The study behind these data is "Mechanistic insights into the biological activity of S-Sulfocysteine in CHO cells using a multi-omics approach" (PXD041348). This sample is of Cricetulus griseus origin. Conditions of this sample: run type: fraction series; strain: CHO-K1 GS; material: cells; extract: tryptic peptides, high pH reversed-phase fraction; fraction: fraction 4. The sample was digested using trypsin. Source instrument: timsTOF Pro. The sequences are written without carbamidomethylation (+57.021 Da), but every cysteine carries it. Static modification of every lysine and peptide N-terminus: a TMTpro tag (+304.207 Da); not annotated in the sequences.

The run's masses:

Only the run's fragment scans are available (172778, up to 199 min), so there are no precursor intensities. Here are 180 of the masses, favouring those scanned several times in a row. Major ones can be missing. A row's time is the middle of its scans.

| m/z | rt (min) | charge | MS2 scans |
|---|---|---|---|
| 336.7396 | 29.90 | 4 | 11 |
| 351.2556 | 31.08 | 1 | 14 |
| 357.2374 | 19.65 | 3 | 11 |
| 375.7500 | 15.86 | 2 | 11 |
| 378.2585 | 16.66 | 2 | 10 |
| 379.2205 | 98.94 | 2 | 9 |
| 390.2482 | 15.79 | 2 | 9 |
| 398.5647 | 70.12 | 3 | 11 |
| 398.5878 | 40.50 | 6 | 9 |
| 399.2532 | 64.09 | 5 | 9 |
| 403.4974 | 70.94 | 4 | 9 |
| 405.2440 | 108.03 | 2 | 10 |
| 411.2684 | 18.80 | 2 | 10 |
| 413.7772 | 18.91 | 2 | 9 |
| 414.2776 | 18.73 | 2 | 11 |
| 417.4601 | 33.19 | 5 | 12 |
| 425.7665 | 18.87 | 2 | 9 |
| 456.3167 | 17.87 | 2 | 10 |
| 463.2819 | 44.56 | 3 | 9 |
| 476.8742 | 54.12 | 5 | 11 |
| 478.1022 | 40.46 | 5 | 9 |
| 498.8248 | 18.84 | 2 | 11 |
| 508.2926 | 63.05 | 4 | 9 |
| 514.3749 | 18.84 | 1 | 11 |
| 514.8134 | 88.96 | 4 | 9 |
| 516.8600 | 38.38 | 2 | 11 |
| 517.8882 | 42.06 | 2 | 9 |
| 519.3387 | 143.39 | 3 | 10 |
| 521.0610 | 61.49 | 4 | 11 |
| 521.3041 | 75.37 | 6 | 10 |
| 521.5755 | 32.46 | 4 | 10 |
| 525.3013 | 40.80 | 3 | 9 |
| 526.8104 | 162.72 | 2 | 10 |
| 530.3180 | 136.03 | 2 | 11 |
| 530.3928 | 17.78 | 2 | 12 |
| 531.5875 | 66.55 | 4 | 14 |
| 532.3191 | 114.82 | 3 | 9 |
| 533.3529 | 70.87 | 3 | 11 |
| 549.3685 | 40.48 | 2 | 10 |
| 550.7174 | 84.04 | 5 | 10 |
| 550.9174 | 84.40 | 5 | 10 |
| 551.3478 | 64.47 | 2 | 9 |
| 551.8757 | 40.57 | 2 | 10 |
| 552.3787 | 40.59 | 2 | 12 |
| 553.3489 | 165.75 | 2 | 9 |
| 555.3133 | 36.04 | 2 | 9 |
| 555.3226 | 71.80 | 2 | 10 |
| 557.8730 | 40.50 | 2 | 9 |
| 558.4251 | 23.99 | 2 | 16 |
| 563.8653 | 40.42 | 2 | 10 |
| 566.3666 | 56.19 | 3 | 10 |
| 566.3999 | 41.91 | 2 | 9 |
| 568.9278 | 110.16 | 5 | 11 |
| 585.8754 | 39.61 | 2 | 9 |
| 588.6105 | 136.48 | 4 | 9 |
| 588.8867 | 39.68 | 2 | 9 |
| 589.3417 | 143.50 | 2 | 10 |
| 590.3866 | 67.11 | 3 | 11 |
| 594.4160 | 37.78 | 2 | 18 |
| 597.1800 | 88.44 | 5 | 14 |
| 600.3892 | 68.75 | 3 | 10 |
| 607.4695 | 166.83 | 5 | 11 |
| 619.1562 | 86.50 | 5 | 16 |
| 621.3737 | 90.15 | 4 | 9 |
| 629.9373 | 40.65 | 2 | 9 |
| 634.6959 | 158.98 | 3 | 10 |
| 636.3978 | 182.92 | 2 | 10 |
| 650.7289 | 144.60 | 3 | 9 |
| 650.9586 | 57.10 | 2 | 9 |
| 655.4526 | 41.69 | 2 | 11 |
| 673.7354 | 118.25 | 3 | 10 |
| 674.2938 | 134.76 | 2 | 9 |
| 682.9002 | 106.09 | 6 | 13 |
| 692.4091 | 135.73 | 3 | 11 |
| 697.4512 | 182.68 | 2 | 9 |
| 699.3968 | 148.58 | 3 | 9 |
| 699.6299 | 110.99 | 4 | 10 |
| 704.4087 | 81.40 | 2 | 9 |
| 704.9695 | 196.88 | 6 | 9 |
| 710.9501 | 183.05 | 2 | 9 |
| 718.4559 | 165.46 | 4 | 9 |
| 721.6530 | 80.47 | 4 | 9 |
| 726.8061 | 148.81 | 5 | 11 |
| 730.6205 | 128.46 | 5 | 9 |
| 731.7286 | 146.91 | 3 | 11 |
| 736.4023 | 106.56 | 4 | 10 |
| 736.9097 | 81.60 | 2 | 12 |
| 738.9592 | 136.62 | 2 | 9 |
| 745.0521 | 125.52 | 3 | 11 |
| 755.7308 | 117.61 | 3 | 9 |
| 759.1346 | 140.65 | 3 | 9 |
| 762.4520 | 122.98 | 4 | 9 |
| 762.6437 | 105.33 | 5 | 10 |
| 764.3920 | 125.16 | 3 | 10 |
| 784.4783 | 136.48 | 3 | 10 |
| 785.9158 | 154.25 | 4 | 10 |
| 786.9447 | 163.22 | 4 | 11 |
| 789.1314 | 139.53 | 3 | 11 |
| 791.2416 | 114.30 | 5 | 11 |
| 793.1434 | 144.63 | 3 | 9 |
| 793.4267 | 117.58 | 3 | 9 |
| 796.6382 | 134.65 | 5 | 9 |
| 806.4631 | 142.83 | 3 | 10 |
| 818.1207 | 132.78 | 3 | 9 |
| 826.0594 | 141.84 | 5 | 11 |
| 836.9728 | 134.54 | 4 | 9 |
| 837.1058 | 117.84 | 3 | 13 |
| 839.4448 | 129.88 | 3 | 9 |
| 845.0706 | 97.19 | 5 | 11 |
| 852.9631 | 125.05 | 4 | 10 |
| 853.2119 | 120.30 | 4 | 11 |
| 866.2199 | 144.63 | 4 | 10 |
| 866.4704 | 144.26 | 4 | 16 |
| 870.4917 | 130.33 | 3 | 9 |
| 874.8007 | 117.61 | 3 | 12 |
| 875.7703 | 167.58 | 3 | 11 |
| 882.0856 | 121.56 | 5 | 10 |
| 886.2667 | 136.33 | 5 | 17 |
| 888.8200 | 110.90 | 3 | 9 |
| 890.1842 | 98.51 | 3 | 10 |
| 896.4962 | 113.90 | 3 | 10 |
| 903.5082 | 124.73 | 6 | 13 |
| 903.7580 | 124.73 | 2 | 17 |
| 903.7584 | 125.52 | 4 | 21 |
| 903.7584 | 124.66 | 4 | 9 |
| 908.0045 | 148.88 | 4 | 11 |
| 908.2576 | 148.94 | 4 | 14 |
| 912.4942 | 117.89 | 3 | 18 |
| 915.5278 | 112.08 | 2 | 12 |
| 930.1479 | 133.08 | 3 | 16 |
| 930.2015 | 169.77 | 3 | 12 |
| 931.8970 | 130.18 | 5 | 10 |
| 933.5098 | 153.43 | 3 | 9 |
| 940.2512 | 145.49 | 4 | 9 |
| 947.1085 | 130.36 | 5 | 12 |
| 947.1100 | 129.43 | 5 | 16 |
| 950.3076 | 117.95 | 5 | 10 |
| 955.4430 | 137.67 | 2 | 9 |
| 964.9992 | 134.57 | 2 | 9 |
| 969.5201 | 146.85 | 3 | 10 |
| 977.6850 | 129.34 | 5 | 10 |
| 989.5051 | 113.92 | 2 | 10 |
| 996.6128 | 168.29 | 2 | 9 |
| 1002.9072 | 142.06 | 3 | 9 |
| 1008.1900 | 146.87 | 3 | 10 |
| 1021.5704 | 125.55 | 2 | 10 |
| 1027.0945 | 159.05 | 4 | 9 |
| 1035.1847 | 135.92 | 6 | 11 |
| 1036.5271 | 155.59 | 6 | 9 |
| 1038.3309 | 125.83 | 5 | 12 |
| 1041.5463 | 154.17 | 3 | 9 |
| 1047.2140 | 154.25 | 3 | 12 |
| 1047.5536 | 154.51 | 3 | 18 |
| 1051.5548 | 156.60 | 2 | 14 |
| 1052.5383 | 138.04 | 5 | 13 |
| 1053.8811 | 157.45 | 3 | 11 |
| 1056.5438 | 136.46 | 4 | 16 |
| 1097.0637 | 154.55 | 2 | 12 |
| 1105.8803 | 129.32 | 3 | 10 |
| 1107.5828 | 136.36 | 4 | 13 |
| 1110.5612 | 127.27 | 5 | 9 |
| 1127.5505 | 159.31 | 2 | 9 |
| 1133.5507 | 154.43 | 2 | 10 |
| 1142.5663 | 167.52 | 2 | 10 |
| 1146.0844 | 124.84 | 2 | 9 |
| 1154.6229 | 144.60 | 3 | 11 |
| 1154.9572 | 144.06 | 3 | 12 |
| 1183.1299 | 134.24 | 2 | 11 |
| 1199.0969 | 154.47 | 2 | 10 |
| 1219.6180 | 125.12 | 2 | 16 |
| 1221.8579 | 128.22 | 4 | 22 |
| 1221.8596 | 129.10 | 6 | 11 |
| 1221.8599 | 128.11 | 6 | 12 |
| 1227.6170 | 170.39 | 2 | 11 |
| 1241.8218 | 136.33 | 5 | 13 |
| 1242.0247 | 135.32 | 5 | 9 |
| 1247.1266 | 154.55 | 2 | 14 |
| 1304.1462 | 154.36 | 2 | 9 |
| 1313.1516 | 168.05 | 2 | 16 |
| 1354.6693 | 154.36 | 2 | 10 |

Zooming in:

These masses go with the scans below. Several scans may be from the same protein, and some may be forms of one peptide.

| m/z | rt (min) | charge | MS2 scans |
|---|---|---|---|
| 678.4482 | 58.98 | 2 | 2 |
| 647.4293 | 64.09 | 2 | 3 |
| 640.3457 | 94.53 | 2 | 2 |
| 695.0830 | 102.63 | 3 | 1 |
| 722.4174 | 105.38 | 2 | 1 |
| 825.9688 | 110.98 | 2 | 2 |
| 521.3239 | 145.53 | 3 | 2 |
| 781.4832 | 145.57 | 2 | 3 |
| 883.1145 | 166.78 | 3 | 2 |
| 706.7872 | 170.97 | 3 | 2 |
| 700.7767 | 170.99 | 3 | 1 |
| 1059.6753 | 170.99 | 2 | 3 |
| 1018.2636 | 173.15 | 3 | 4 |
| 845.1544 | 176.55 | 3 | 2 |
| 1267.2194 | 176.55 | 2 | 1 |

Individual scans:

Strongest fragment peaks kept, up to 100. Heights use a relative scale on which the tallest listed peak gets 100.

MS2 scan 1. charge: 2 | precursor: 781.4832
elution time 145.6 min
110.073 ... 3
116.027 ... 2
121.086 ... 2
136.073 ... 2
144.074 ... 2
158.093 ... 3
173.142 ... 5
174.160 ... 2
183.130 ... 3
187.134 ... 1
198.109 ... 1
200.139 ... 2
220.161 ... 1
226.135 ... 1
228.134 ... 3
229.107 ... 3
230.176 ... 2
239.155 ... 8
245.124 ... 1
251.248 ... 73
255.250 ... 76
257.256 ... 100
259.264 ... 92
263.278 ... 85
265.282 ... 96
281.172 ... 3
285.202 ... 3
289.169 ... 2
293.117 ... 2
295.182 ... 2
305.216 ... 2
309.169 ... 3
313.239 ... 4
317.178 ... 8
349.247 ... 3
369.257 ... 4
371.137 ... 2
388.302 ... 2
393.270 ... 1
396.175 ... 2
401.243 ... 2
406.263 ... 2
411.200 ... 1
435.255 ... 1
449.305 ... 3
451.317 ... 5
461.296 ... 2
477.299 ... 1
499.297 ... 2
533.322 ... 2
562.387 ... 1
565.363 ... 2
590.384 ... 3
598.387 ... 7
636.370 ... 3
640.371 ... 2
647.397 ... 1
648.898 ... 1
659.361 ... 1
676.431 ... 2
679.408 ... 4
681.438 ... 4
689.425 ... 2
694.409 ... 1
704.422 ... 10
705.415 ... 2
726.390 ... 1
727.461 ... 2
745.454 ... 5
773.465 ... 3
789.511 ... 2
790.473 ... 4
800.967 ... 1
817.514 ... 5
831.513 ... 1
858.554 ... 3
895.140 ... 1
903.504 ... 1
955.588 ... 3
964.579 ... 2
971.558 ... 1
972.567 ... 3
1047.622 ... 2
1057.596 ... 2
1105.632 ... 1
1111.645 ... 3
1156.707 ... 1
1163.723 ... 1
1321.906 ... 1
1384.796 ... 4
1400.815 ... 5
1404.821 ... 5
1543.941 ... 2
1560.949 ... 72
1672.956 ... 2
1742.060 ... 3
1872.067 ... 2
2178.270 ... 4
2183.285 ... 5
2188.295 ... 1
Top hit: TALNLFFK 90%
Peak assignments:
* 305.216 = intact tag
* 406.263 = b1
* 449.305 = a2
* 451.317 = y1
* 477.299 = b2
* 562.387 = a3
* 590.384 = b3
* 598.387 = y2
* 676.431 = a4
* 704.422 = b4
* 745.454 = y3
* 789.511 = a5
* 817.514 = b5
* 858.554 = y4
* 964.579 = b6
* 972.567 = y5
* 1111.645 = b7
* 1156.707 = y7

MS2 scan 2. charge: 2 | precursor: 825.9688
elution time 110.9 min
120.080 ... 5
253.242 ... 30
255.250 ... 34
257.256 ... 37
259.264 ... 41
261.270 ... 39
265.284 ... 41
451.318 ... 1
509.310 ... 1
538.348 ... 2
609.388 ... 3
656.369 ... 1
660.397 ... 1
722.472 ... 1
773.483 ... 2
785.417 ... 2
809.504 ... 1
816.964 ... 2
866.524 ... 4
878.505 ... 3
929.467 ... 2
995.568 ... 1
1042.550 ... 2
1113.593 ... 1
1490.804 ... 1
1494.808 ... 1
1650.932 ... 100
Top hit: GFFEGSIASK 90%
Peak assignments:
* 120.080 = imm(F)
* 451.318 = y1
* 538.348 = y2
* 609.388 = y3
* 656.369 = b3
* 722.472 = y4
* 785.417 = b4
* 809.504 = y5
* 816.964 = precursor-H2O^2
* 866.524 = y6
* 929.467 = b6
* 995.568 = y7
* 1042.550 = b7
* 1113.593 = b8
* 1650.932 = precursor

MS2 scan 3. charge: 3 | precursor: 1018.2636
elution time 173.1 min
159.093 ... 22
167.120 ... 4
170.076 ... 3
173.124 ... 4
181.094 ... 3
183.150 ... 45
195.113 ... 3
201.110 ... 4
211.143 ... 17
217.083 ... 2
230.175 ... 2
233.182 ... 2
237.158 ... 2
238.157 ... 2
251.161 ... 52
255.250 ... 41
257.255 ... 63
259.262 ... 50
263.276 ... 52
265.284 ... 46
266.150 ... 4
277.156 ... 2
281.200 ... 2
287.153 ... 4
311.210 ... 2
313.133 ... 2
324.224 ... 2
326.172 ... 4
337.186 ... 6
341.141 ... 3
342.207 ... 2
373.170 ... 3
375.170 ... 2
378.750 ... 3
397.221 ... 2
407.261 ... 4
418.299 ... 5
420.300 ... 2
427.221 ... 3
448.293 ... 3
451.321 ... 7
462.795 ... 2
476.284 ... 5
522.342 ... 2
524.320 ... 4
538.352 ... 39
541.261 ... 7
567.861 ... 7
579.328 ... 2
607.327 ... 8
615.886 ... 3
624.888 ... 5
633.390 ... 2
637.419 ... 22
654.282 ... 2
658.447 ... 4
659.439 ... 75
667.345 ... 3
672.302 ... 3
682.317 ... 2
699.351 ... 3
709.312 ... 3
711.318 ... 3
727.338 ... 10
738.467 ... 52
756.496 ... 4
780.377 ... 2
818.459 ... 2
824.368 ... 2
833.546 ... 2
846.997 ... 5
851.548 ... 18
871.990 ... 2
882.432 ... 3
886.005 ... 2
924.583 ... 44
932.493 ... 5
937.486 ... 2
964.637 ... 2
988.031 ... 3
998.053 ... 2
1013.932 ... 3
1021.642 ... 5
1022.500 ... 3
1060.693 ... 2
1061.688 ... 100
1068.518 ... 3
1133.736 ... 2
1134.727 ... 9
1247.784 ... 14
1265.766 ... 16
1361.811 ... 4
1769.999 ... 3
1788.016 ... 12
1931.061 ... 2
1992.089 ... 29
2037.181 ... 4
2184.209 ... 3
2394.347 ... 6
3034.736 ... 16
Top hit: LLQPPAPIMPLDTNWPLLTVSK 99%
Peak assignments:
* 159.093 = imm(W)
* 183.150 = int(PI-CO)
* 195.113 = int(PP)
* 211.143 = int(PI)
* 217.083 = int(DT)
* 266.150 = int(PPA)
* 326.172 = int(PLD)
* 397.221 = int(WPL)
* 418.299 = b1
* 427.221 = int(PLDT)
* 451.321 = y1
* 476.284 = int(PPAPI)
* 522.342 = y7-H2O^2
* 538.352 = y2
* 541.261 = int(PLDTN)
* 607.327 = int(PPAPIM)
* 637.419 = y3
* 659.439 = b3
* 667.345 = int(PIMPLD)
* 727.338 = int(PLDTNW)
* 738.467 = y4
* 756.496 = b4
* 833.546 = y5-H2O
* 851.548 = y5
* 886.005 = y13-NH3^2
* 924.583 = b6
* 964.637 = y6
* 1021.642 = b7
* 1061.688 = y7
* 1134.727 = b8
* 1247.784 = y8
* 1265.766 = b9
* 1361.811 = y9
* 1769.999 = y13-H2O
* 1788.016 = y13
* 1992.089 = b15
* 2184.209 = b17-H2O
* 2394.347 = y19

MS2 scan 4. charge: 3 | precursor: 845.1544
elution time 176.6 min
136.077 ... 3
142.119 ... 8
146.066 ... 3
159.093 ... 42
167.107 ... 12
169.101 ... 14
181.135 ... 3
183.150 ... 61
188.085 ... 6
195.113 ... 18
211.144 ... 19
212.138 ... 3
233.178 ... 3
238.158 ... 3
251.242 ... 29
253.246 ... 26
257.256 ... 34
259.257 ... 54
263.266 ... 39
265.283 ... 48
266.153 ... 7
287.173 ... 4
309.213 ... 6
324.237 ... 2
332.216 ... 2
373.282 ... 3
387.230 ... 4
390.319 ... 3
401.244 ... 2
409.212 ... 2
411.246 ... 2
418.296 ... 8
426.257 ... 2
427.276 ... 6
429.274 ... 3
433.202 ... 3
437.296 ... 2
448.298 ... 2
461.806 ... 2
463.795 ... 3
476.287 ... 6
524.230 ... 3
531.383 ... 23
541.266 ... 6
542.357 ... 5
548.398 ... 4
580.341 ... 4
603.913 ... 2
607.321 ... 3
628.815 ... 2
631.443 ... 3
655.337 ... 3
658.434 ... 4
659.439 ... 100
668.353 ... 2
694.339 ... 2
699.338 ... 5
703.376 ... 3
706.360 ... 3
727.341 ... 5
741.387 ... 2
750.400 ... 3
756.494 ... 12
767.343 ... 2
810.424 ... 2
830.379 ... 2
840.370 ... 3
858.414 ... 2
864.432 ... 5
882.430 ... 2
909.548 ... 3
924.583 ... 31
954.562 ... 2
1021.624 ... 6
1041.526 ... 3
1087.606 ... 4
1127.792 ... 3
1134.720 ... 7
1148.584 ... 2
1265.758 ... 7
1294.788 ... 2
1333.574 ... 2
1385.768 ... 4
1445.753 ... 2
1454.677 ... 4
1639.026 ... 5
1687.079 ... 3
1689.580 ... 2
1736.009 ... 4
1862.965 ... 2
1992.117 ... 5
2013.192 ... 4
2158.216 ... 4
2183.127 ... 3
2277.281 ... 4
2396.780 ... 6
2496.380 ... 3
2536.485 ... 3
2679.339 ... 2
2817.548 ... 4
Against scan 3, the neutral mass is about 519.33 Da lighter. Recurring here: scan 3's b1, b3, b4, b6, b7, b8, b9 and b15. Moved by the same mass: scan 3's y5 to 332.216 (y3 here), y7 to 542.357 (y5 here).
Top hit: LLQPPAPIMPLDTNWPLLTV 99%
Peak assignments:
* 159.093 = imm(W)
* 332.216 = y3
* 418.296 = b1
* 476.287 = int(PPAPI)
* 531.383 = b2
* 542.357 = y5
* 631.443 = a3
* 659.439 = b3
* 727.341 = int(PLDTNW)
* 756.494 = b4
* 924.583 = b6
* 1021.624 = b7
* 1041.526 = y9-NH3
* 1134.720 = b8
* 1265.758 = b9
* 1992.117 = b15

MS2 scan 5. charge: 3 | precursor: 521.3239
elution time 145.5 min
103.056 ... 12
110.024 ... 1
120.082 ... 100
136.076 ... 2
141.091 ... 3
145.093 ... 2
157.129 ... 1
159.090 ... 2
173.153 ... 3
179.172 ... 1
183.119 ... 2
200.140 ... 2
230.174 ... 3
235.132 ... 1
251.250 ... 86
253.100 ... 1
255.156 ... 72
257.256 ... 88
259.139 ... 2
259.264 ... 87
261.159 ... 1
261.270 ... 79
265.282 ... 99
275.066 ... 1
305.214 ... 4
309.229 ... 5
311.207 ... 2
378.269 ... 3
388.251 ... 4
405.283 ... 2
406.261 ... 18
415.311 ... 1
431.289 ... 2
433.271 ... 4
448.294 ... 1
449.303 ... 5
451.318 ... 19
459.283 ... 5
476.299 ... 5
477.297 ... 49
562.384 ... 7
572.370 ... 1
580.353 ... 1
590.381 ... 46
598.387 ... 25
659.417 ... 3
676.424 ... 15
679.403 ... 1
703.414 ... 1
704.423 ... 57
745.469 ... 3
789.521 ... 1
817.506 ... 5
The same neutral mass as scan 1, at another charge and at about the same time. Shared peaks include that scan's b1, b2, b3, b4, b5, y1 and y2.
Top hit: TALNLFFK 99%
Peak assignments:
* 120.082 = imm(F)
* 305.214 = intact tag
* 378.269 = a1
* 406.261 = b1
* 449.303 = a2
* 451.318 = y1
* 459.283 = b2-H2O
* 477.297 = b2
* 562.384 = a3
* 572.370 = b3-H2O
* 590.381 = b3
* 598.387 = y2
* 676.424 = a4
* 704.423 = b4
* 817.506 = b5

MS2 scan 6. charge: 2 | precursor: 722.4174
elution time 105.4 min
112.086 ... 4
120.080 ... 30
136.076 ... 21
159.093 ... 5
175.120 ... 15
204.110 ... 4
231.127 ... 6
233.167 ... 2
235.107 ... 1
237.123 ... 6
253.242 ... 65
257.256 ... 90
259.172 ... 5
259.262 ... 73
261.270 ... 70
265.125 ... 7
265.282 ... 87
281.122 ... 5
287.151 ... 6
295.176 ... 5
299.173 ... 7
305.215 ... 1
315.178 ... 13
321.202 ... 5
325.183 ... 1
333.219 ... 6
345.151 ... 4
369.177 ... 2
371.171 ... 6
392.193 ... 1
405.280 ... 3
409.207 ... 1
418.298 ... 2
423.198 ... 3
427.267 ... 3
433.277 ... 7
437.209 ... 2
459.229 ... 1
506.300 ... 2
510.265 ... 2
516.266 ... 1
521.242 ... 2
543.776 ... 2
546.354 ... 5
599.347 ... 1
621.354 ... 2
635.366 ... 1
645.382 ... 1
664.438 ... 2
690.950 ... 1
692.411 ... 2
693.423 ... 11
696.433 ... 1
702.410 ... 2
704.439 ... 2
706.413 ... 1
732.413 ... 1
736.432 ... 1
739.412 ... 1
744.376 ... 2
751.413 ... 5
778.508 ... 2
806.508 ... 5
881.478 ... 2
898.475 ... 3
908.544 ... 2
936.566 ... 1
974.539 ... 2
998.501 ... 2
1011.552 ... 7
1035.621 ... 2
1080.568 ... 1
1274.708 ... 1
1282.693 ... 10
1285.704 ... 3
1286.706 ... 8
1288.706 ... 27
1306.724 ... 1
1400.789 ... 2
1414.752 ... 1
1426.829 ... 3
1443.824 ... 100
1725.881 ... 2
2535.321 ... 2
Top hit: QLFLQTYAR 90%
Peak assignments:
* 112.086 = imm(R-NH3)
* 120.080 = imm(F)
* 136.076 = imm(Y)
* 175.120 = y1
* 305.215 = intact tag
* 392.193 = y3-NH3
* 405.280 = a1
* 433.277 = b1
* 510.265 = y4
* 546.354 = b2
* 693.423 = b3
* 751.413 = y6
* 778.508 = a4
* 806.508 = b4
* 898.475 = y7
* 1011.552 = y8
* 1035.621 = b6
* 1443.824 = precursor

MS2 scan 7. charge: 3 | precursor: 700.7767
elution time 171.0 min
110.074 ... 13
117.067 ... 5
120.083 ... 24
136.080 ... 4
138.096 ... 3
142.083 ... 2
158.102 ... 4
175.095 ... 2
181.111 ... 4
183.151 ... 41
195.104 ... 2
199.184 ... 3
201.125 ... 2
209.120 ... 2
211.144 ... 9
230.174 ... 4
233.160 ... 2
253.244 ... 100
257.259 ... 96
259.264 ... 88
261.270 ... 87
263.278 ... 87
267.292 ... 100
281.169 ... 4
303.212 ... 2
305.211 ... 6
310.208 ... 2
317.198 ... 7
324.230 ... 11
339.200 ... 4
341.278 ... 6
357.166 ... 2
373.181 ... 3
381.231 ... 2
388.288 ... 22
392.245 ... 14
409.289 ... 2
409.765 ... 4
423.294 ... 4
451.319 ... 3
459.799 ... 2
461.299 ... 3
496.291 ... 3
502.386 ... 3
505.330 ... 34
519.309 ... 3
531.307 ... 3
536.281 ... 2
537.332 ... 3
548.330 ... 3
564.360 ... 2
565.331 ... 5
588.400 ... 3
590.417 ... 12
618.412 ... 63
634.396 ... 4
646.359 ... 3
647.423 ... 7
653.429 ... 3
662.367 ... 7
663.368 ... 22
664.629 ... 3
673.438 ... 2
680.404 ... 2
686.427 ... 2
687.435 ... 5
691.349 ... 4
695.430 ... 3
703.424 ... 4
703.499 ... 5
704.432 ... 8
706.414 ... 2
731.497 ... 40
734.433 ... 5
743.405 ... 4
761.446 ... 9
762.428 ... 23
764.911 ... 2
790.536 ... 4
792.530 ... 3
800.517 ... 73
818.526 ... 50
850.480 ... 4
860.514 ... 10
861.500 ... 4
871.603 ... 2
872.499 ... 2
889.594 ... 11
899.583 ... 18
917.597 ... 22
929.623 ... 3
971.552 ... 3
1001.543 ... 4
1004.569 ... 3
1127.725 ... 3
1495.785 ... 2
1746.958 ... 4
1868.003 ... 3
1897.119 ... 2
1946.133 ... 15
Top hit: SILLSVPLLVVD[Dehydrated]NK 85%
Peak assignments:
* 305.211 = intact tag
* 324.230 = int(PLL)
* 381.231 = y4^2
* 392.245 = b1
* 423.294 = int(VPLL)
* 451.319 = y1
* 505.330 = b2
* 548.330 = y2-NH3
* 590.417 = a3
* 618.412 = b3
* 703.499 = a4
* 731.497 = b4
* 761.446 = y4
* 790.536 = a5
* 800.517 = b5-H2O
* 818.526 = b5
* 860.514 = y5
* 899.583 = b6-H2O
* 917.597 = b6
* 1127.725 = b8

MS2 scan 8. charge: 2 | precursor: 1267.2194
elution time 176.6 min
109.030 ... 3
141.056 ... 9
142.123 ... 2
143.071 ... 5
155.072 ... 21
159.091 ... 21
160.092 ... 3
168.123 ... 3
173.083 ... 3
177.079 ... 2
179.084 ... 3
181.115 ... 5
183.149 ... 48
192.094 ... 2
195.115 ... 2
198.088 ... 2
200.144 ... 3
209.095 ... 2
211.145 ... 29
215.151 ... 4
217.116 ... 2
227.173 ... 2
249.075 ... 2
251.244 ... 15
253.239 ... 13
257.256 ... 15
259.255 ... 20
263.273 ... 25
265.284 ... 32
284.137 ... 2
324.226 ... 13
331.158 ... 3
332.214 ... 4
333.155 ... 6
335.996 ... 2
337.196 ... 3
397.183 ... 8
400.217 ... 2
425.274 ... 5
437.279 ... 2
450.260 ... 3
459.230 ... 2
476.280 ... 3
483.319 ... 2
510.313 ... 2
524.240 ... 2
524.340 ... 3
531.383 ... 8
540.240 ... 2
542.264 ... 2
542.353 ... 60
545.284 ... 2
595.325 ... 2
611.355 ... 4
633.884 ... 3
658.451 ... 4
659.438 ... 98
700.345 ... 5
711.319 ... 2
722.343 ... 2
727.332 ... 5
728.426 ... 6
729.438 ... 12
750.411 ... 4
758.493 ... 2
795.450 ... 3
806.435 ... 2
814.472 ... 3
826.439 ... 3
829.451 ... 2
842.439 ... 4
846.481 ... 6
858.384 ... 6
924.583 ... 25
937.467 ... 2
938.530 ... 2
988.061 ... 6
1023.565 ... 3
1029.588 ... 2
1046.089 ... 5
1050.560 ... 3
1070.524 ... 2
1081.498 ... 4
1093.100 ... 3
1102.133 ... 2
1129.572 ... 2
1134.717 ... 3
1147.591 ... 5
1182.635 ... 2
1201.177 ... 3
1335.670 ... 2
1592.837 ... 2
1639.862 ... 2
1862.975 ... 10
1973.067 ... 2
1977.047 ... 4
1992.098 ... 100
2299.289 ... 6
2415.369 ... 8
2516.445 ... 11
The same neutral mass as scan 4, at another charge and at about the same time. Shared peaks include scan 4's b2, b3, b6, b8, b15, y3 and y5.
Top hit: LLQPPAPIMPLDTNWPLLTV 75%
Peak assignments:
* 159.091 = imm(W)
* 324.226 = int(PLL)
* 332.214 = y3
* 425.274 = int(PLLT)
* 524.340 = y5-H2O
* 531.383 = b2
* 542.353 = y5
* 659.438 = b3
* 728.426 = y6
* 924.583 = b6
* 1134.717 = b8
* 1592.837 = y14-NH3
* 1992.098 = b15

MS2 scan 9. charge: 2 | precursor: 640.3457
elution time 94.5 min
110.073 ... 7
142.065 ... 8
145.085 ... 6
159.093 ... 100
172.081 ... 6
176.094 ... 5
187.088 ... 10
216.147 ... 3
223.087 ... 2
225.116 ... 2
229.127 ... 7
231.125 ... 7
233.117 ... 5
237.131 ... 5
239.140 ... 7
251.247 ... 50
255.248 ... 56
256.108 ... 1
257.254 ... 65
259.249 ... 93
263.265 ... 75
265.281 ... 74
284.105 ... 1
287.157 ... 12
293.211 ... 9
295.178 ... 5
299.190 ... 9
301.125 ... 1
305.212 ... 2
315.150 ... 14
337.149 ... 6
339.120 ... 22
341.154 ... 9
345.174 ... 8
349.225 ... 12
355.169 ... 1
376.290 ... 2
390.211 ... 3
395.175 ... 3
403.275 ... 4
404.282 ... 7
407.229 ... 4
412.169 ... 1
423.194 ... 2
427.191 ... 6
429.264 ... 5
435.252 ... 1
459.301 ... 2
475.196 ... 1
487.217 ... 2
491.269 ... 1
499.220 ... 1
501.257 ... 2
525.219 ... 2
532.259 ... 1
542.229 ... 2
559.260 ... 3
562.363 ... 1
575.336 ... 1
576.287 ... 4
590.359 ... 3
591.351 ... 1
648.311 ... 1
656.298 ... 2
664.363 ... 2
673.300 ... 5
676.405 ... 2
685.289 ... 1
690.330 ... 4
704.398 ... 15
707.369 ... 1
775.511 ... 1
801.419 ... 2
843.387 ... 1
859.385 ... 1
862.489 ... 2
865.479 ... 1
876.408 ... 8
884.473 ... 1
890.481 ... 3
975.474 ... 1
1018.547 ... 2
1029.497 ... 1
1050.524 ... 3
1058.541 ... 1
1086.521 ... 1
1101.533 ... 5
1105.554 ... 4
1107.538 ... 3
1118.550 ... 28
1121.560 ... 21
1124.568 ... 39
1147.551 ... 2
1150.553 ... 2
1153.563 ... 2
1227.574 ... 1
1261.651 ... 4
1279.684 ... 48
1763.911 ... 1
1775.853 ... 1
Top hit: VWNWQSR 99%
Peak assignments:
* 159.093 = imm(W)
* 305.212 = intact tag
* 376.290 = a1
* 390.211 = y3
* 404.282 = b1
* 559.260 = y4-NH3
* 562.363 = a2
* 576.287 = y4
* 590.359 = b2
* 673.300 = y5-NH3
* 676.405 = a3
* 690.330 = y5
* 704.398 = b3
* 859.385 = y6-NH3
* 862.489 = a4
* 876.408 = y6
* 890.481 = b4
* 1018.547 = b5
* 1279.684 = precursor

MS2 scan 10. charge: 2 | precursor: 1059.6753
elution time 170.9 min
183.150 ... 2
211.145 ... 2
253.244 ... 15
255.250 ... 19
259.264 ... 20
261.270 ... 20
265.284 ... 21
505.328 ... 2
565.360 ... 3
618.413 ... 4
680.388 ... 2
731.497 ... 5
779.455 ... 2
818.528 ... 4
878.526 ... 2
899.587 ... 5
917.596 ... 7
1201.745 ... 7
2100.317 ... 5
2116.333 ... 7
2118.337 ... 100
Compared with scan 7, this peptide measures about 18.03 Da heavier. Recurring here: scan 7's b2, b3, b4, b5 and b6. Shifted by that mass: scan 7's y5 to 878.526.
Top hit: SILLSVPLLVVDNK 99%
Peak assignments:
* 505.328 = b2
* 565.360 = y2
* 618.413 = b3
* 680.388 = y3
* 731.497 = b4
* 779.455 = y4
* 818.528 = b5
* 878.526 = y5
* 899.587 = b6-H2O
* 917.596 = b6
* 1201.745 = y8
* 2118.337 = precursor

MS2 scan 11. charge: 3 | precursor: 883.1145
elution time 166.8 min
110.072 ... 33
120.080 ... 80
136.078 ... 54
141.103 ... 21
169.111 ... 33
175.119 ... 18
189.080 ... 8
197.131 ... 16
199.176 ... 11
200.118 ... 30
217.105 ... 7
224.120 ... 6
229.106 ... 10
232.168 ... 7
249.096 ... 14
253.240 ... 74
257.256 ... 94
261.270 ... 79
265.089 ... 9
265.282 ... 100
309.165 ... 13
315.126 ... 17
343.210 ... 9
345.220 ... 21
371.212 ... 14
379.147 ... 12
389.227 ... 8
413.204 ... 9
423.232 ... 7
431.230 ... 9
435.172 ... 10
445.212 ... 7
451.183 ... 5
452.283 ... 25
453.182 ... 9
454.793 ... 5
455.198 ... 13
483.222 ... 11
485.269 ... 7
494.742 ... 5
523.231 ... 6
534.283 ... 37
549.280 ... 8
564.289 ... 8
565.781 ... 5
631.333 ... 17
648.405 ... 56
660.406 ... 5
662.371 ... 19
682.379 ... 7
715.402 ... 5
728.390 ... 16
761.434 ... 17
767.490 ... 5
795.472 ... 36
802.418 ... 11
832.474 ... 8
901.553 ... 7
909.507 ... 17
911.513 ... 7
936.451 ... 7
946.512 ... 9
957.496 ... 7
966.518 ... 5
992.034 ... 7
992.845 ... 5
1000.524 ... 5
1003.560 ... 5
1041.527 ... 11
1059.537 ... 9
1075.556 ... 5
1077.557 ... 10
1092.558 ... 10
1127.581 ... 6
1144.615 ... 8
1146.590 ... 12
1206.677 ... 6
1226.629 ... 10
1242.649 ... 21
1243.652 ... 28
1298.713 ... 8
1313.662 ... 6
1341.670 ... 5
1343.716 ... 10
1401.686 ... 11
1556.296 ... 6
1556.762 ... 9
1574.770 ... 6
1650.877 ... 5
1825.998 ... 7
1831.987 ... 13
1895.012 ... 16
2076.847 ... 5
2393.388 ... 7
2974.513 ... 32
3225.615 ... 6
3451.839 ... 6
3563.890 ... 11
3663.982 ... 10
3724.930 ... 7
Top hit: FPVFNMSYNPAENAVLLCTR 99%
Peak assignments:
* 120.080 = imm(F)
* 136.078 = imm(Y)
* 175.119 = y1
* 452.283 = b1
* 483.222 = int(PAENA)
* 549.280 = y4
* 648.405 = b3
* 662.371 = y5
* 761.434 = y6
* 795.472 = b4
* 832.474 = y7
* 909.507 = b5
* 946.512 = y8
* 1075.556 = y9
* 1127.581 = b7
* 1146.590 = y10
* 1226.629 = y11-NH3
* 1243.652 = y11

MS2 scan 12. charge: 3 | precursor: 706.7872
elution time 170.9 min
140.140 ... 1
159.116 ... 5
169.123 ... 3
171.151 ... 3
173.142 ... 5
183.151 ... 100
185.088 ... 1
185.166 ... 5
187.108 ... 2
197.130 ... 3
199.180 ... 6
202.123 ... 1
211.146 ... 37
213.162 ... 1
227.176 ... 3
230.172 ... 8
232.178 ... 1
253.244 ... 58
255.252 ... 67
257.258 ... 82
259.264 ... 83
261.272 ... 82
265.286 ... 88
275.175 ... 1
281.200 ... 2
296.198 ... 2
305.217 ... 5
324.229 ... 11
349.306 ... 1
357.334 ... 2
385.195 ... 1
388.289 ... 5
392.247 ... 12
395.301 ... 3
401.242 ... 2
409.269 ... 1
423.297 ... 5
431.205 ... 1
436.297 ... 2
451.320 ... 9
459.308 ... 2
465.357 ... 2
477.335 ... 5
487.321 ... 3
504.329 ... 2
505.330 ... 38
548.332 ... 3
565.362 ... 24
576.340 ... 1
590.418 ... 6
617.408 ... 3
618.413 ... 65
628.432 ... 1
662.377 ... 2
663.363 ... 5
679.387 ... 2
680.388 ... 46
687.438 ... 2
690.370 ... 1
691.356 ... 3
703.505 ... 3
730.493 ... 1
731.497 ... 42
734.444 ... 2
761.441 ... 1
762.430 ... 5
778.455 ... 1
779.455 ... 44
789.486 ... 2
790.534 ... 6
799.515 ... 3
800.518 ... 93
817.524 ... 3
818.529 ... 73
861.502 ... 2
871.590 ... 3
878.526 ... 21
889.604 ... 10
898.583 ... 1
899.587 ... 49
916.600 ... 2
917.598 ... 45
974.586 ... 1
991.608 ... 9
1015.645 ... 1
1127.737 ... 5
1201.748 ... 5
The same neutral mass as scan 10, in a different charge state and at about the same time. Recurring here: scan 10's b4, b5, b6, y2, y3, y4, y5 and y8.
Top hit: SILLSVPLLVVDNK 99%
Peak assignments:
* 183.151 = int(PL-CO)
* 187.108 = int(SV)
* 197.130 = int(VP)
* 199.180 = int(IL-CO)
* 211.146 = int(PL)
* 227.176 = int(IL)
* 324.229 = int(PLL)
* 392.247 = b1
* 423.297 = int(VPLL)
* 451.320 = y1
* 477.335 = a2
* 487.321 = b2-H2O
* 505.330 = b2
* 548.332 = y2-NH3
* 565.362 = y2
* 590.418 = a3
* 618.413 = b3
* 662.377 = y3-H2O
* 663.363 = y3-NH3
* 680.388 = y3
* 703.505 = a4
* 731.497 = b4
* 761.441 = y4-H2O
* 762.430 = y4-NH3
* 779.455 = y4
* 790.534 = a5
* 800.518 = b5-H2O
* 818.529 = b5
* 861.502 = y5-NH3
* 878.526 = y5
* 889.604 = a6
* 899.587 = b6-H2O
* 917.598 = b6
* 974.586 = y6-NH3
* 991.608 = y6
* 1127.737 = b8
* 1201.748 = y8

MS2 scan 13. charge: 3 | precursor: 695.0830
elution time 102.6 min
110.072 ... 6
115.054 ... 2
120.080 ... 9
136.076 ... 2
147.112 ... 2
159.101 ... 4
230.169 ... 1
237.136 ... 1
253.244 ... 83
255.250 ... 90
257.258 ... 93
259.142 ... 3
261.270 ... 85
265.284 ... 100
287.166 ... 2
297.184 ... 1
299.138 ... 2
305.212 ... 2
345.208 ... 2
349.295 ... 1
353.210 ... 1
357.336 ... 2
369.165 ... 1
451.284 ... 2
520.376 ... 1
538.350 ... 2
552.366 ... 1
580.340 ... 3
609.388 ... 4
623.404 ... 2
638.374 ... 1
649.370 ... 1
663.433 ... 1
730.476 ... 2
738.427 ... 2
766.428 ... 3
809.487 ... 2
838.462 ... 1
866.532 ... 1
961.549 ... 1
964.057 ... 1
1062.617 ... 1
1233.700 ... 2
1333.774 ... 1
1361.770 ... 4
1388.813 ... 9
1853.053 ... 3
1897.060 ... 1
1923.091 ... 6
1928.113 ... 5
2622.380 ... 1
Against scan 2, this peptide measures about 432.30 Da heavier. Shared peaks include that scan's y2, y3 and y6. Moved by the same mass: that scan's b6 to 1361.770 (b7 here).
Top hit: KGFFEGSIASK 65%
Peak assignments:
* 120.080 = imm(F)
* 305.212 = intact tag
* 538.350 = y2
* 609.388 = y3
* 866.532 = y6
* 1333.774 = a7
* 1361.770 = b7

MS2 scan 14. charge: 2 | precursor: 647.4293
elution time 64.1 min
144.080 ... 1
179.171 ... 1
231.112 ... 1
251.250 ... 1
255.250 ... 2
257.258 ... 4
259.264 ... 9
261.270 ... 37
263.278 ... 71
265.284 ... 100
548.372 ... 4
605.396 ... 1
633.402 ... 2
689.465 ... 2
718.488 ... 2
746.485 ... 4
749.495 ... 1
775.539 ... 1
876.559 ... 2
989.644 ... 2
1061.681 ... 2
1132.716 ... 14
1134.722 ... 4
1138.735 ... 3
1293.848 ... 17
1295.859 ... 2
Top hit: LTGIGPK 90%
Peak assignments:
* 548.372 = y2
* 605.396 = y3
* 689.465 = b4
* 718.488 = y4
* 746.485 = b5
* 876.559 = y6
* 1293.848 = precursor

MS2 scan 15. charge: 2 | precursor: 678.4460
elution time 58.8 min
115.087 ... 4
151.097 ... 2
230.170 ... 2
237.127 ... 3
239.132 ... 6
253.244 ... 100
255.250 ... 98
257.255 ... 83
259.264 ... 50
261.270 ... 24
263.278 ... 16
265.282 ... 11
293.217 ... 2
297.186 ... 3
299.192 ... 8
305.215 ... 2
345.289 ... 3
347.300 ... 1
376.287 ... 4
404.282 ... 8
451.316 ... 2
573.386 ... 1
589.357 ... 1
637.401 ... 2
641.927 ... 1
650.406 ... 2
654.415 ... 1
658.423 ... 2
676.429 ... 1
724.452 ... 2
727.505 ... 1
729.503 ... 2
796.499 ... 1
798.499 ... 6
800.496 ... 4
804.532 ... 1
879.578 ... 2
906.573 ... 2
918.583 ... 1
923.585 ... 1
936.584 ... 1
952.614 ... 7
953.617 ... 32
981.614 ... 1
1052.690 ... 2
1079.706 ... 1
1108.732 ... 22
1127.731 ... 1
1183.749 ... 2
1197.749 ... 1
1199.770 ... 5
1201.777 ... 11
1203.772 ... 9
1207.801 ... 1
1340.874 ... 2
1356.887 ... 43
Top hit: no reliable match

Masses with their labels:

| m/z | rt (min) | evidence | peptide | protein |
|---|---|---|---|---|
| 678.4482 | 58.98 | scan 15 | unknown | - |
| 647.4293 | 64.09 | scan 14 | LTGIGPK | Camsap2 |
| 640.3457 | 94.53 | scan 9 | VWNWQSR | Copa |
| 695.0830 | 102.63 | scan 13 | KGFFEGSIASK (uncertain) | Copa, if the peptide is right |
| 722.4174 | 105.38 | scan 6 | QLFLQTYAR | Copa |
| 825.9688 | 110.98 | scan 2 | GFFEGSIASK | Copa |
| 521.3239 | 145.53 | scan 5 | TALNLFFK | Copa |
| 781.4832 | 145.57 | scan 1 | TALNLFFK | Copa |
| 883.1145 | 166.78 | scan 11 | FPVFNMSYNPAENAVLLCTR | Copa |
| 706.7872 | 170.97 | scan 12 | SILLSVPLLVVDNK | Copa |
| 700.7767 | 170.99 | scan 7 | SILLSVPLLVVD[Dehydrated]NK | Copa |
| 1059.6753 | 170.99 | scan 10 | SILLSVPLLVVDNK | Copa |
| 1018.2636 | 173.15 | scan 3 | LLQPPAPIMPLDTNWPLLTVSK | Copa |
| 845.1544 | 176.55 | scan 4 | LLQPPAPIMPLDTNWPLLTV | Copa |
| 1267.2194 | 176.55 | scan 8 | LLQPPAPIMPLDTNWPLLTV (uncertain) | Copa, if the peptide is right |

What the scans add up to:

- Scans 1, 2, 3, 4, 5, 6, 7, 9, 10, 11 and 12: 8 peptides of Coatomer subunit alpha (Copa, G3H7Y0). These scans cover residues 119-125, 363-382, 794-825, 957-965, 1031-1044 and 1107-1114 of its 1224 residues. Scans 8 and 13 may belong here too.